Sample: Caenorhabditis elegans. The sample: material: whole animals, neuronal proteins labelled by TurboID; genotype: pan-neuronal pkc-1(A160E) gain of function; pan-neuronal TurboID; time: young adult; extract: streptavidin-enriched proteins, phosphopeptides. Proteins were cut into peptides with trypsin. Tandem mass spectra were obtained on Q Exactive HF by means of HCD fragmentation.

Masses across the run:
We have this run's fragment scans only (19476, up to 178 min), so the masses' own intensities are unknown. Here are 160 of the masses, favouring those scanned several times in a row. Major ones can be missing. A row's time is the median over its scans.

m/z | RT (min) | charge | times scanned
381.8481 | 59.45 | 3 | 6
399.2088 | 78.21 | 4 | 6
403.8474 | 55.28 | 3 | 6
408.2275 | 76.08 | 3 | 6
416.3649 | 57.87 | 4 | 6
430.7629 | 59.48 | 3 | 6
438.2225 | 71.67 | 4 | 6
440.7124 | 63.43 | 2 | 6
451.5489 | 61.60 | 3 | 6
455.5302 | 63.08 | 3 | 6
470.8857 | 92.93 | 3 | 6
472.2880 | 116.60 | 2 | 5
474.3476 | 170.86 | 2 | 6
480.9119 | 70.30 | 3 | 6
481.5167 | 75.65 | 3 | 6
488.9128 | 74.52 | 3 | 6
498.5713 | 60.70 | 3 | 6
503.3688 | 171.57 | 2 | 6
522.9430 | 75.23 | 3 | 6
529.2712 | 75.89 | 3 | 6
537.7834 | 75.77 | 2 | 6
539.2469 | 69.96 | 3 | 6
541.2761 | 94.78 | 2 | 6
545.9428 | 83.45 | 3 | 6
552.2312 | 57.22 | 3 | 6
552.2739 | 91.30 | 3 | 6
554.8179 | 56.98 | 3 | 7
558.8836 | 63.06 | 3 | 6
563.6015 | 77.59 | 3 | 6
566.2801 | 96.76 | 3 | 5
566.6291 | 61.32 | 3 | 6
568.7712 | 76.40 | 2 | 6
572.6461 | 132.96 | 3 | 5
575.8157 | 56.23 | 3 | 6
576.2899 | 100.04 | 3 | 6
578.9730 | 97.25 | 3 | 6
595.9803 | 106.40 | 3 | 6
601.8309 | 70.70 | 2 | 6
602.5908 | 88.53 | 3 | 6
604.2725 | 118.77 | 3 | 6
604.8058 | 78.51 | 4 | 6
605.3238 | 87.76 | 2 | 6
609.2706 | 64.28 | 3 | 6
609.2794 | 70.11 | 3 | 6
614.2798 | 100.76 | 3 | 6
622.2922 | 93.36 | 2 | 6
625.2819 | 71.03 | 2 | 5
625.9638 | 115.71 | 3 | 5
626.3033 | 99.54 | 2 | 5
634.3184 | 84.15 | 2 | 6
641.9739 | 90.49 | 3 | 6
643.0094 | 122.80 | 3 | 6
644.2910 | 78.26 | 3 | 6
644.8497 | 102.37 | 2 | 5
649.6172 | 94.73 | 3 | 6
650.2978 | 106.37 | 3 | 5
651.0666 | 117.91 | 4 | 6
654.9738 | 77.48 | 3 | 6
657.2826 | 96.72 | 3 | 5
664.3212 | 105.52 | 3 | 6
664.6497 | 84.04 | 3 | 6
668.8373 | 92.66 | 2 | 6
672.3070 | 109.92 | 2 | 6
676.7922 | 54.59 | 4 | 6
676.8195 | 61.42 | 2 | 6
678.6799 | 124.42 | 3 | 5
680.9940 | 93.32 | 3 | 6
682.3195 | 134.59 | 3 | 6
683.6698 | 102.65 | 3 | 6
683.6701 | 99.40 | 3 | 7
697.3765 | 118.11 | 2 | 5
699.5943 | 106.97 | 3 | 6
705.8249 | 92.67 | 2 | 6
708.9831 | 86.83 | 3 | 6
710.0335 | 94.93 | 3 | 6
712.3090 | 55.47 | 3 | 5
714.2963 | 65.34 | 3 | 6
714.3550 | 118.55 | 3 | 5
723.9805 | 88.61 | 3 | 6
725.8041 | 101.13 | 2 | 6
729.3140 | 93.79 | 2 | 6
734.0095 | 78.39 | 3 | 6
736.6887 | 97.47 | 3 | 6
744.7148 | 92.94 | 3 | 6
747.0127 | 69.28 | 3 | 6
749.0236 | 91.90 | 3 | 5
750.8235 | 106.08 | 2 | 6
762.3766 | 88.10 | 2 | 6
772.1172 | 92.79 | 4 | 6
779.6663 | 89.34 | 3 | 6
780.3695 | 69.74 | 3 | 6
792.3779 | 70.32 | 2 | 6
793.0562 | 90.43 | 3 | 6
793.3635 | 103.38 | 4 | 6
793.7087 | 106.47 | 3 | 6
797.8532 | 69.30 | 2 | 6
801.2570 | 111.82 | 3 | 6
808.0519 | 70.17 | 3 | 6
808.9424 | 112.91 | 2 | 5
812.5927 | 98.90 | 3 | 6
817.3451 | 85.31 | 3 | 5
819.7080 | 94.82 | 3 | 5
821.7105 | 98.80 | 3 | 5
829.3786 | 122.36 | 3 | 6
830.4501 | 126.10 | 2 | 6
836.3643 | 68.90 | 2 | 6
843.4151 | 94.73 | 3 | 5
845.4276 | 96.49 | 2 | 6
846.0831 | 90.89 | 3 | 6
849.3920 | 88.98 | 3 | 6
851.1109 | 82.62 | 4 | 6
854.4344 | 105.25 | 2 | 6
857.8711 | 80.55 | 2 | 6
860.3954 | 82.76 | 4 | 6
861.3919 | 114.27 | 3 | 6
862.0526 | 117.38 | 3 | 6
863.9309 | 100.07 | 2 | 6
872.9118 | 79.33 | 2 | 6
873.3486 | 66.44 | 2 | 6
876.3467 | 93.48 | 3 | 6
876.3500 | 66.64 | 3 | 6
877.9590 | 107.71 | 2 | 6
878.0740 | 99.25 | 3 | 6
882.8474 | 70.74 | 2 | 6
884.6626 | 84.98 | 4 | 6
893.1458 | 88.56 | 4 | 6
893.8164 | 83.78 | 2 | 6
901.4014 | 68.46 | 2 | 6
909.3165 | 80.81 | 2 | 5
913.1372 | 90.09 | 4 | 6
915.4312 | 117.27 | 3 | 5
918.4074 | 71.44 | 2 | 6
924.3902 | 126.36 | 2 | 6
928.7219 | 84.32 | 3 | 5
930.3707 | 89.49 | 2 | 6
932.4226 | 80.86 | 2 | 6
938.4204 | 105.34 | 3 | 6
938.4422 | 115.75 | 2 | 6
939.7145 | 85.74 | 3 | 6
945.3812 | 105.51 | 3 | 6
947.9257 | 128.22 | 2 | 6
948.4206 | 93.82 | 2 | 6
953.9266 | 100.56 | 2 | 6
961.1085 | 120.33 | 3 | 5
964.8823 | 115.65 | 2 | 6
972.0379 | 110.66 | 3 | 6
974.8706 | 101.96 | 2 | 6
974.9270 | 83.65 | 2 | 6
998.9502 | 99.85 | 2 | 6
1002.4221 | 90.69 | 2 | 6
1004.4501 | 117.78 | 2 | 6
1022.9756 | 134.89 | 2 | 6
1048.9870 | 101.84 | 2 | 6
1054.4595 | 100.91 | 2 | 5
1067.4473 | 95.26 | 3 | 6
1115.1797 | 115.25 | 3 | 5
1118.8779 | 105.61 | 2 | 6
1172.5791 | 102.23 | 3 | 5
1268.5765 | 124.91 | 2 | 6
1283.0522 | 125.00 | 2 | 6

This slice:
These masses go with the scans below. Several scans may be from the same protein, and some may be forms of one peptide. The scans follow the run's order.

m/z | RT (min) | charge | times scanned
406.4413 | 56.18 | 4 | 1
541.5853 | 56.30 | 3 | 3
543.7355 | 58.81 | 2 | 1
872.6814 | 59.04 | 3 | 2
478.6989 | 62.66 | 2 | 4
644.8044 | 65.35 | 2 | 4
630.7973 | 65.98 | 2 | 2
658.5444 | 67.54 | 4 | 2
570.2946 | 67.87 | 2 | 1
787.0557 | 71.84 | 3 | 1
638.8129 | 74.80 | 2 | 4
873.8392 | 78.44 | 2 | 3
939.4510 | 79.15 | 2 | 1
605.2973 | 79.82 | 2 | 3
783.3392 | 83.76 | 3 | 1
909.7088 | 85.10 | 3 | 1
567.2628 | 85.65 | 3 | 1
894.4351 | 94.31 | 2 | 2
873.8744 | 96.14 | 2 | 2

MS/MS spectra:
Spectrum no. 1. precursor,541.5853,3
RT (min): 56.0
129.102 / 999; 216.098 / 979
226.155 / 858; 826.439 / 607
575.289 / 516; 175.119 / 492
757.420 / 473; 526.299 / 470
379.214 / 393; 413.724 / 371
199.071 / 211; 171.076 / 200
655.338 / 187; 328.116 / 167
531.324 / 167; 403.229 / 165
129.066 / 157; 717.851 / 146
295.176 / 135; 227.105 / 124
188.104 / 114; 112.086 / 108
Likeliest peptide: TNEEPKS(ph)PEKVER, 0.99
Source protein: Ubiquitin carboxyl-terminal hydrolase 39 (usp-39, O44787)
Annotation: 112.086 imm R-NH3 | 175.119 y1 | 188.104 a2 | 199.071 b2-NH3 | 216.098 b2 | 226.155 int. PK | 227.105 int. EP | 328.116 b3-NH3 | 379.214 y6²⁺ | 403.229 y3 | 413.724 y7-H3PO4²⁺ | 526.299 y9-H3PO4²⁺ | 531.324 y4 | 575.289 y9²⁺ | 655.338 y11-H3PO4²⁺ | 757.420 y6 | 826.439 y7-H3PO4

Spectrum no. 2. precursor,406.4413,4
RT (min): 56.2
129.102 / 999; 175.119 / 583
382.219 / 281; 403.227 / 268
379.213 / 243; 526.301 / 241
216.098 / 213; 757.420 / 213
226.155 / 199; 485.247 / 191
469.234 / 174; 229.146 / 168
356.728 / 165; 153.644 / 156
Same neutral mass as scan 1, in a different charge state and at about the same time. Recurring here: scan 1's b2, y1, y3, y6 and y6²⁺.
Likeliest peptide: TNEEPKS(ph)PEKVER, 0.90
Source protein: Ubiquitin carboxyl-terminal hydrolase 39 (usp-39, O44787)
Annotation: 175.119 y1 | 216.098 b2 | 226.155 int. PK | 379.213 y6²⁺ | 403.227 y3 | 526.301 y9-H3PO4²⁺ | 757.420 y6

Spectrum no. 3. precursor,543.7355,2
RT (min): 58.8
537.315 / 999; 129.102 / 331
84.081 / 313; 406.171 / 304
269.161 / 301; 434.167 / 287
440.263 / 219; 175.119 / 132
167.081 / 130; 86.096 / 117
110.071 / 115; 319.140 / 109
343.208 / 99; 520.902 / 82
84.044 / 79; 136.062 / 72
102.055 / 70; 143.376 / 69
Likeliest peptide: (pyro)-QSS(ph)PSPPPAR, 0.40; or (pyro)-QSSPS(ph)PPPAR, 0.40; or (pyro)-QS(ph)SPSPPPAR, 0.05
Localization is not certain.
Source protein: Aggrecan core protein (CELE_T23E7.2, H2KZS2)
Annotation, assuming the first: 84.044 a1 | 175.119 y1 | 269.161 y5²⁺ | 343.208 y3 | 440.263 y4 | 537.315 y5

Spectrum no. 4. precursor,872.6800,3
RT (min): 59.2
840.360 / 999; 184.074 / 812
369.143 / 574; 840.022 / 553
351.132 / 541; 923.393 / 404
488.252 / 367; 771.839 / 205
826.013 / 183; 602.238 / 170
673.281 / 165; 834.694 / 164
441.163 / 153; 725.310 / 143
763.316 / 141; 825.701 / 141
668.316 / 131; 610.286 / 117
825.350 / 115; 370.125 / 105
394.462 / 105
Likeliest peptide: KNEDDAPETS(ph)DDEDQRAETAGSR, 0.45; or KNEDDAPET(ph)SDDEDQRAETAGSR, 0.10
Localization is not certain.
Source protein: Brix domain-containing protein (CELE_Y69A2AR.1, H2L0R7), if the peptide is right
Annotation, assuming the first: 488.252 y9²⁺ | 602.238 b5 | 610.286 y11²⁺ | 673.281 b6 | 725.310 y13²⁺ | 840.022 precursor-H3PO4³⁺ | 840.360 precursor-H3PO4³⁺+i | 923.393 y17-H3PO4²⁺

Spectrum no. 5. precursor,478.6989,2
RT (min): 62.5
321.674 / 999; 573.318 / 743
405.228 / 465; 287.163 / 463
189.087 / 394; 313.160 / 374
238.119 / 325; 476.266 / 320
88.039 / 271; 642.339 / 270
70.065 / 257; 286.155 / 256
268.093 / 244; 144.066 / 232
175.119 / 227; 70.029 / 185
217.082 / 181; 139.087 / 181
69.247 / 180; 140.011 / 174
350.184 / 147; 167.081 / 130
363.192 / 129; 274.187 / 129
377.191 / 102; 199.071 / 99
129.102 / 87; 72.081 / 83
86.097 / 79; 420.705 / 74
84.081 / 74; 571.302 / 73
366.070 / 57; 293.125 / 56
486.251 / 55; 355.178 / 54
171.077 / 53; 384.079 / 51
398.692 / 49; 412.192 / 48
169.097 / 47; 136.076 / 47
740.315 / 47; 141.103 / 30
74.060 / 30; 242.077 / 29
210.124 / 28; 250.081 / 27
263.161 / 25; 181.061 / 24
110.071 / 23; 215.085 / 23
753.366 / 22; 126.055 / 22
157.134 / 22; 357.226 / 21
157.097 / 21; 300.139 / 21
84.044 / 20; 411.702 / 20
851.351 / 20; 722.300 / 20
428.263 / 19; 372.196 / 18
Likeliest peptide: DTS(ph)PAMVR, 0.99
Source protein: Aggrecan core protein (CELE_T23E7.2, H2KZS2)
Annotation: 70.065 imm P | 72.081 imm V | 74.060 imm T | 88.039 a1 | 141.103 int. PA-CO | 169.097 int. PA | 175.119 y1 | 189.087 a2 | 199.071 b2-H2O | 217.082 b2 | 274.187 y2 | 287.163 y5²⁺ | 300.139 int. PAM | 321.674 y6-H3PO4²⁺ | 366.070 b3-H2O | 372.196 y7-H3PO4²⁺ | 384.079 b3 | 405.228 y3 | 476.266 y4 | 573.318 y5 | 642.339 y6-H3PO4 | 722.300 y6-H2O | 740.315 y6

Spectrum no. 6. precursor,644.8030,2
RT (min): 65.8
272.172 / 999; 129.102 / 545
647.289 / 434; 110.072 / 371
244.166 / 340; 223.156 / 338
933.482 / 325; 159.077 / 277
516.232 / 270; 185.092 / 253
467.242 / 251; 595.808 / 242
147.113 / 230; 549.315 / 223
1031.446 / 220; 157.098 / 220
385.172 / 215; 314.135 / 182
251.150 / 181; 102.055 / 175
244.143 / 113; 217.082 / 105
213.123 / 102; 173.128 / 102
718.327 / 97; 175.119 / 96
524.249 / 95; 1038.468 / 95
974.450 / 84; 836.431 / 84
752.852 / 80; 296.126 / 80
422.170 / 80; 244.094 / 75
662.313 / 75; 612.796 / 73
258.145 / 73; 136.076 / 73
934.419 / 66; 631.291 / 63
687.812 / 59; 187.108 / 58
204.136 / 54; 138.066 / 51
Likeliest peptide: SAVPSEAPPT(ph)PR, 0.99
Source protein: Aggrecan core protein (CELE_T23E7.2, H2KZS2)
Annotation: 102.055 imm E | 157.098 int. PS-CO | 159.077 b2 | 175.119 y1 | 185.092 int. PS | 217.082 int. SE | 258.145 b3 | 272.172 y2 | 296.126 int. PSE-H2O | 314.135 int. PSE | 385.172 int. PSEA | 467.242 y9-H3PO4²⁺ | 516.232 y9²⁺ | 549.315 y5-H3PO4 | 595.808 precursor-H3PO4²⁺ | 647.289 y5 | 718.327 y6 | 933.482 y9-H3PO4

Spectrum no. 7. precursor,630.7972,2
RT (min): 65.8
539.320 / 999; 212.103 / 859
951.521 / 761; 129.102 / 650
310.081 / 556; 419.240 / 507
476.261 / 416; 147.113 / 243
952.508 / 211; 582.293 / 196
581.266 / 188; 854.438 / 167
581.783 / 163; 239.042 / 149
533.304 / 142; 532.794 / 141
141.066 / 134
Likeliest peptide: S(ph)AAPSEVPPTPK, 0.90
Source protein: Aggrecan core protein (CELE_T23E7.2, H2KZS2)
Annotation: 129.102 y1-H2O | 141.066 b2-H3PO4 | 147.113 y1 | 212.103 b3-H3PO4 | 239.042 b2 | 310.081 b3 | 476.261 y9²⁺ | 539.320 y5 | 951.521 y9

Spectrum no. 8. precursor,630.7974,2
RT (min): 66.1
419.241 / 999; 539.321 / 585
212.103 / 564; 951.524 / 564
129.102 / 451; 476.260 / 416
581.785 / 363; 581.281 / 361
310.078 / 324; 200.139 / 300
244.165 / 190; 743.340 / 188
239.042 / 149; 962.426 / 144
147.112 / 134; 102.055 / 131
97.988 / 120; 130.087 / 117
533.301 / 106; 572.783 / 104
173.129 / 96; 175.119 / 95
The same precursor as scan 7 and at about the same time. The peaks in common include that scan's b2, b3, y1, y5 and y9²⁺.
Likeliest peptide: S(ph)AAPSEVPPTPK, 0.90
Source protein: Aggrecan core protein (CELE_T23E7.2, H2KZS2)
Annotation: 102.055 imm E | 129.102 y1-H2O | 130.087 y1-NH3 | 147.112 y1 | 212.103 b3-H3PO4 | 239.042 b2 | 244.165 y2 | 310.078 b3 | 476.260 y9²⁺ | 539.321 y5

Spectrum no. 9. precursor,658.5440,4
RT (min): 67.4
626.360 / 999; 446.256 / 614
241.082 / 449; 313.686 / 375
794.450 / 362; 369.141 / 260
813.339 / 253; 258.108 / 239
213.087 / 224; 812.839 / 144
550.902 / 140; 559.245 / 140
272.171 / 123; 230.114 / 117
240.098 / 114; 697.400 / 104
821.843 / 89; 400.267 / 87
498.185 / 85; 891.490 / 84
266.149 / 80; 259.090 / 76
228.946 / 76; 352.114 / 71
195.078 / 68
Likeliest peptide: QEQEEEDGEIRDTT(ph)PPAPEKPR, 0.65; or QEQEEEDGEIRDT(ph)TPPAPEKPR, 0.25
Localization is not certain.
Source protein: Ubiquitin carboxyl-terminal hydrolase 39 (usp-39, O44787)
Annotation, assuming the first: 230.114 a2 | 240.098 b2-H2O | 241.082 b2-NH3 | 258.108 b2 | 259.090 int. EE | 266.149 int. PPA | 272.171 y2 | 313.686 y5²⁺ | 369.141 b3-NH3 | 400.267 y3 | 446.256 y8²⁺ | 498.185 b4-NH3 | 626.360 y5 | 697.400 y6 | 794.450 y7 | 821.843 b14-H3PO4²⁺

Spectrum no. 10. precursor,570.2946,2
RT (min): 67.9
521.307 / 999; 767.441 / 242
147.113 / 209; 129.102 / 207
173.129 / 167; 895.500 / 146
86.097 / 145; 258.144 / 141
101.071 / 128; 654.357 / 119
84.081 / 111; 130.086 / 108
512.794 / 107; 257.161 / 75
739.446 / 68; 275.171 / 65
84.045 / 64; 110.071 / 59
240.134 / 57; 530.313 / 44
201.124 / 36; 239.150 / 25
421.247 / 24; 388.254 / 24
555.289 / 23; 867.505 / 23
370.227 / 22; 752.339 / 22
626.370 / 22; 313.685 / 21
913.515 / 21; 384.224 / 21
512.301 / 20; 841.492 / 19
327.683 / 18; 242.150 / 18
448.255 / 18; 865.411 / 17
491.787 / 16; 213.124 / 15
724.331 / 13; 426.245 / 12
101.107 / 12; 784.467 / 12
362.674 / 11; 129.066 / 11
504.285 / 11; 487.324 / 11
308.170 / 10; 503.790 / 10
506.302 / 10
Likeliest peptide: SLS(ph)REVIQK, 0.98
Source protein: Aggrecan core protein (CELE_T23E7.2, H2KZS2)
Annotation: 84.045 imm E-H2O | 84.081 imm K-NH3 | 86.097 imm L/I | 101.071 imm Q | 101.107 imm K | 129.102 y1-H2O | 130.086 y1-NH3 | 147.113 y1 | 173.129 a2 | 201.124 b2 | 242.150 int. IQ | 257.161 y2-H2O | 258.144 y2-NH3 | 275.171 y2 | 327.683 b6-H3PO4²⁺ | 384.224 b7-H3PO4²⁺ | 388.254 y3 | 421.247 y7-H3PO4²⁺ | 426.245 b4-H3PO4 | 448.255 b8-H3PO4²⁺ | 487.324 y4 | 521.307 precursor-H3PO4²⁺ | 555.289 b5-H3PO4 | 654.357 b6-H3PO4 | 752.339 b6 | 767.441 b7-H3PO4 | 841.492 y7-H3PO4 | 865.411 b7 | 895.500 b8-H3PO4

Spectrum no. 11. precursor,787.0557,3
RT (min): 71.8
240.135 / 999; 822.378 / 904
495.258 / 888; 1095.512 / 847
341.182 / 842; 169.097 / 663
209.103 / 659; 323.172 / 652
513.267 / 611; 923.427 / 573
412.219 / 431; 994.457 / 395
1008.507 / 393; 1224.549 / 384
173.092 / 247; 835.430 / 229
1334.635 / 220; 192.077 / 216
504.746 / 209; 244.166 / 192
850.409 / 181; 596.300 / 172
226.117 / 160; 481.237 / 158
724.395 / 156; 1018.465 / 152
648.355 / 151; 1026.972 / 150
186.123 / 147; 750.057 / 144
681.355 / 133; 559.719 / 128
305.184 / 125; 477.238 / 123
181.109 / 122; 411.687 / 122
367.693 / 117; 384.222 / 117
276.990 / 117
Likeliest peptide: ATPAATPAATATPAATATPAATGT(ph)PK, 0.80; or ATPAATPAATATPAATATPAAT(ph)GTPK, 0.10
Localization is not certain.
Source protein: Aggrecan core protein (CELE_T23E7.2, H2KZS2)
Annotation, assuming the first: 169.097 int. PA | 173.092 b2 | 240.135 int. PAA | 244.166 y2 | 323.172 b4-H2O | 341.182 b4 | 384.222 y4-H3PO4 | 411.687 y8²⁺ | 412.219 b5 | 495.258 b6-H2O | 513.267 b6 | 681.355 b8 | 724.395 y8-H3PO4 | 822.378 y8 | 835.430 b10-H2O | 923.427 y9 | 994.457 y10 | 1095.512 y11 | 1334.635 y14

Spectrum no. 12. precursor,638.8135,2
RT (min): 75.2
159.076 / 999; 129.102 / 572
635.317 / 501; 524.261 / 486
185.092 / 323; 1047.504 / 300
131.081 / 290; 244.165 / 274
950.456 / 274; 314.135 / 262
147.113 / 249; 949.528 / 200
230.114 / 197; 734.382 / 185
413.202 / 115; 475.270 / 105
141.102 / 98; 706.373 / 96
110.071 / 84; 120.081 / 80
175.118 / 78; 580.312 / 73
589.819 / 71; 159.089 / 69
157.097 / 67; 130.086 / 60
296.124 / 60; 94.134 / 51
Likeliest peptide: SAAPSEVPLT(ph)PK, 0.99
Source protein: Aggrecan core protein (CELE_T23E7.2, H2KZS2)
Annotation: 129.102 y1-H2O | 130.086 y1-NH3 | 131.081 a2 | 147.113 y1 | 157.097 int. PS-CO | 159.076 b2 | 185.092 int. PS | 230.114 b3 | 244.165 y2 | 296.124 int. PSE-H2O | 314.135 int. PSE | 413.202 int. PSEV | 475.270 y9-H3PO4²⁺ | 524.261 y9²⁺ | 589.819 precursor-H3PO4²⁺ | 635.317 y5 | 734.382 y6 | 949.528 y9-H3PO4 | 950.456 y8 | 1047.504 y9

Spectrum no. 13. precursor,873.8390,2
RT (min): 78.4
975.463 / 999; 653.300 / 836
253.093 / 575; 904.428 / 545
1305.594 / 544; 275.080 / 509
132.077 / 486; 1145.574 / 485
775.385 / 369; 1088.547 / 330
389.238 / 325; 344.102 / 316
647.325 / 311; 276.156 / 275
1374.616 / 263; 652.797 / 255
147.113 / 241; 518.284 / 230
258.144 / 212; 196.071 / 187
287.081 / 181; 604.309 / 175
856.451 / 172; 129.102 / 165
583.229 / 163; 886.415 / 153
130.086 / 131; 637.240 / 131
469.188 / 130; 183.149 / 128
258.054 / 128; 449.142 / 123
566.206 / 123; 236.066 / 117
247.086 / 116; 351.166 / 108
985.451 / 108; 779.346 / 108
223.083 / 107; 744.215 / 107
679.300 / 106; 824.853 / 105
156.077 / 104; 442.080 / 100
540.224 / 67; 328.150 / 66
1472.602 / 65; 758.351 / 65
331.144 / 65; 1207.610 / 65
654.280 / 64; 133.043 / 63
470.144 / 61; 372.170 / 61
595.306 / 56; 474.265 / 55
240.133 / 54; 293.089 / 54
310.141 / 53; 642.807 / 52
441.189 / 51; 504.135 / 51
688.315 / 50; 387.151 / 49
Likeliest peptide: NC(cam)S(ph)C(cam)GLAEQEELEK, 0.99
Source protein: Anamorsin homolog (T20B12.7, P41847)
Annotation: 129.102 y1-H2O | 130.086 y1-NH3 | 133.043 imm C(cam) | 147.113 y1 | 247.086 a2 | 258.054 b2-NH3 | 258.144 y2-H2O | 275.080 b2 | 276.156 y2 | 331.144 int. C(cam)GL | 344.102 b3-H3PO4 | 387.151 int. EQE | 389.238 y3 | 442.080 b3 | 504.135 b4-H3PO4 | 518.284 y4 | 647.325 y5 | 653.300 y11²⁺ | 758.351 y6-NH3 | 775.385 y6 | 824.853 precursor-H3PO4²⁺ | 886.415 y7-H2O | 904.428 y7 | 975.463 y8 | 1088.547 y9 | 1145.574 y10 | 1305.594 y11 | 1374.616 y12-H3PO4 | 1472.602 y12

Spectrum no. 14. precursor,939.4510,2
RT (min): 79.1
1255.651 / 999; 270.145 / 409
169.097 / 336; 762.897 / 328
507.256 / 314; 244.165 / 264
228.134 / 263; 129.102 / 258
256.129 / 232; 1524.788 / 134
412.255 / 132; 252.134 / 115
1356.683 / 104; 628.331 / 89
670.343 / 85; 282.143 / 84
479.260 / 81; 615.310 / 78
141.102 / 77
Likeliest peptide: S(ph)SVPATPTESNLTTPAPK, 0.50; or SS(ph)VPATPTESNLTTPAPK, 0.40
Localization is not certain.
Source protein: Aggrecan core protein (CELE_T23E7.2, H2KZS2)
Annotation, assuming the first: 129.102 y1-H2O | 141.102 int. PA-CO | 169.097 int. PA | 228.134 int. NL | 244.165 y2 | 252.134 int. PAT-H2O | 256.129 b3-H3PO4 | 270.145 int. PAT | 412.255 y4 | 628.331 y12²⁺ | 670.343 y13-NH3²⁺ | 762.897 y15²⁺ | 1255.651 y12 | 1524.788 y15

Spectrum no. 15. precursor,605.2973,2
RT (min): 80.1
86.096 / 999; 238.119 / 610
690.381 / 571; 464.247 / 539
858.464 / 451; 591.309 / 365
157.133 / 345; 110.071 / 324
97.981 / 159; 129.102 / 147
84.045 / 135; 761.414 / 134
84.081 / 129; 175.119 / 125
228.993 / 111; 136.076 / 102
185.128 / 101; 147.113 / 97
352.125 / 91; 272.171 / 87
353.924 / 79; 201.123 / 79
Likeliest peptide: AIS(ph)PAVSEISR, 0.99
Source protein: ATPase morc-1 (morc-1, Q23243)
Annotation: 84.045 imm E-H2O | 86.096 imm L/I | 157.133 a2 | 175.119 y1 | 185.128 b2 | 201.123 int. IS | 352.125 b3 | 464.247 y9-H3PO4²⁺ | 591.309 y5 | 690.381 y6 | 761.414 y7 | 858.464 y8

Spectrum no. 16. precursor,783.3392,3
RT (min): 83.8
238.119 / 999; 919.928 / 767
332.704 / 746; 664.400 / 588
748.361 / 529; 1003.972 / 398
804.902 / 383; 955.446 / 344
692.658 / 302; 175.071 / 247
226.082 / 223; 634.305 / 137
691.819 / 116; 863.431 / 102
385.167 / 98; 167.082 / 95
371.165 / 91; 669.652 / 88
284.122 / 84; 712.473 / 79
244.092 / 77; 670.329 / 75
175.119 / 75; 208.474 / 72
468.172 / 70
Likeliest peptide: SSS(ph)PADDIIDTEEEDPHRVR, 0.95
Source protein: DnaJ homolog dnj-5 (dnj-5, Q09446)
Annotation: 175.071 b2 | 175.119 y1 | 244.092 b3-H3PO4 | 284.122 int. PAD | 332.704 y5²⁺ | 634.305 y10²⁺ | 664.400 y5 | 669.652 y17³⁺ | 691.819 y11²⁺ | 748.361 y12²⁺ | 804.902 y13²⁺ | 919.928 y15²⁺ | 955.446 y16²⁺ | 1003.972 y17²⁺

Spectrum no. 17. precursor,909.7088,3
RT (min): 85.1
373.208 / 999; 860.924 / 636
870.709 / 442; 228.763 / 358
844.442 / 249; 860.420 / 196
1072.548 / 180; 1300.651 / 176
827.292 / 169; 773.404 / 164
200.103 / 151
Likeliest peptide: QAGGGC(cam)GC(cam)SHASAGS(ph)PMDIAVATEPEK selected as M+2, 0.40; or QAGGGC(cam)GC(cam)SHAS(ph)AGSPMDIAVATEPEK selected as M+2, 0.10; or QAGGGC(cam)GC(cam)S(ph)HASAGSPMDIAVATEPEK selected as M+2, 0.10
Localization is not certain.
Source protein: COP9 signalosome complex subunit 5 (csn-5, P91001), if the peptide is right
Annotation, assuming the first: 200.103 b2 | 373.208 y3 | 773.404 y7 | 844.442 y8 | 1072.548 y10 | 1300.651 y12

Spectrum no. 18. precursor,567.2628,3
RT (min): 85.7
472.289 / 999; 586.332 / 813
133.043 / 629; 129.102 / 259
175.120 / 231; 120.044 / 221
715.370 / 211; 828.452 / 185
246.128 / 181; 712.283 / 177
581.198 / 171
Likeliest peptide: KS(ph)DTSIC(cam)LENPSLR, 0.55; or KSDTS(ph)IC(cam)LENPSLR, 0.20; or KSDT(ph)SIC(cam)LENPSLR, 0.15
Localization is not certain.
Source protein: G-protein coupled receptors family 1 profile domain-containing protein (ckr-2, G4SNR2)
Annotation, assuming the first: 133.043 imm C(cam) | 175.120 y1 | 472.289 y4 | 581.198 b5-H2O | 586.332 y5 | 712.283 b6 | 715.370 y6 | 828.452 y7

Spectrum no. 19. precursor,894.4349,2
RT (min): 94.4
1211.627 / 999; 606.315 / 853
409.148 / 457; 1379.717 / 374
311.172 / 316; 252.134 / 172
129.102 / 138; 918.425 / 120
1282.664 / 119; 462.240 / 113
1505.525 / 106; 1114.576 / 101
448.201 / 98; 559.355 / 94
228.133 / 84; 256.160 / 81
Likeliest peptide: NLT(ph)PAPPVEDDATIVR, 0.90
Source protein: INCENP_ARK-bind domain-containing protein (C16H3.3, Q94170)
Annotation: 228.133 b2 | 311.172 b3-H3PO4 | 409.148 b3 | 559.355 y5 | 606.315 y11²⁺ | 1114.576 y10 | 1211.627 y11 | 1282.664 y12 | 1379.717 y13

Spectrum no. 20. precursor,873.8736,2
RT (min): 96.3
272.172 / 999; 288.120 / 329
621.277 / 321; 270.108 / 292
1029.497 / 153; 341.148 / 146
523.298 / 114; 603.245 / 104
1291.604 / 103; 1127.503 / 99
Likeliest peptide: ADTAFNFEETPAT(ph)PR, 0.90
Source protein: Aggrecan core protein (CELE_T23E7.2, H2KZS2)
Annotation: 270.108 b3-H2O | 272.172 y2 | 288.120 b3 | 341.148 b4-H2O | 523.298 y5-H3PO4 | 603.245 b6-NH3 | 621.277 y5 | 1029.497 y9-H3PO4

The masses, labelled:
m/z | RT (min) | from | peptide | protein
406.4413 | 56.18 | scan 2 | TNEEPKS(ph)PEKVER | usp-39
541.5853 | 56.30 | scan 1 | TNEEPKS(ph)PEKVER | usp-39
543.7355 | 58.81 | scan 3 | (pyro)-QSS(ph)PSPPPAR (site uncertain) | Aggrecan core protein (H2KZS2)
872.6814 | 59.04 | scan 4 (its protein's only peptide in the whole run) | KNEDDAPETS(ph)DDEDQRAETAGSR (only a guess) | Brix domain-containing protein (H2L0R7), if the peptide is right (rests on one peptide)
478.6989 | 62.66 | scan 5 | DTS(ph)PAMVR | Aggrecan core protein (H2KZS2)
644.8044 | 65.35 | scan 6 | SAVPSEAPPT(ph)PR | Aggrecan core protein (H2KZS2)
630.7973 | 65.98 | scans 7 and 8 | S(ph)AAPSEVPPTPK | Aggrecan core protein (H2KZS2)
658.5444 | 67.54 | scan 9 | QEQEEEDGEIRDTT(ph)PPAPEKPR (site uncertain) | usp-39
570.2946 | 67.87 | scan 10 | SLS(ph)REVIQK | Aggrecan core protein (H2KZS2)
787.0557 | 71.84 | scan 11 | ATPAATPAATATPAATATPAATGT(ph)PK (site uncertain) | Aggrecan core protein (H2KZS2)
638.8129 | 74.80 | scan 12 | SAAPSEVPLT(ph)PK | Aggrecan core protein (H2KZS2)
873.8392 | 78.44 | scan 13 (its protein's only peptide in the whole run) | NC(cam)S(ph)C(cam)GLAEQEELEK | T20B12.7 (rests on one peptide)
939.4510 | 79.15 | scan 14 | S(ph)SVPATPTESNLTTPAPK (site uncertain) | Aggrecan core protein (H2KZS2)
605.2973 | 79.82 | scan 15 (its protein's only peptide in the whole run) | AIS(ph)PAVSEISR | morc-1 (rests on one peptide)
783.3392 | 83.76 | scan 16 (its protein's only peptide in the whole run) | SSS(ph)PADDIIDTEEEDPHRVR | dnj-5 (rests on one peptide)
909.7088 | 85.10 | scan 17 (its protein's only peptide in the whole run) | QAGGGC(cam)GC(cam)SHASAGS(ph)PMDIAVATEPEK selected as M+2 (only a guess) | csn-5, if the peptide is right (rests on one peptide)
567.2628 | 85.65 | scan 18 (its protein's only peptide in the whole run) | KS(ph)DTSIC(cam)LENPSLR (site uncertain) | ckr-2 (rests on one peptide)
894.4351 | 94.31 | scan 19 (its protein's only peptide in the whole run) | NLT(ph)PAPPVEDDATIVR | C16H3.3 (rests on one peptide)
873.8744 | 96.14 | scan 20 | ADTAFNFEETPAT(ph)PR | Aggrecan core protein (H2KZS2)

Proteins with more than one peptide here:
- Scans 1, 2 and 9: 2 peptides of Ubiquitin carboxyl-terminal hydrolase 39 (usp-39, O44787). These scans cover residues 2-14 and 70-91 of its 602 residues.
- Scans 3, 5, 6, 7, 8, 10, 11, 12, 14 and 20: 9 peptides of Aggrecan core protein (CELE_T23E7.2, H2KZS2). These scans cover residues 315-326, 339-350, 363-374, 409-467, 578-587, 861-868 and 881-889 of its 988 residues.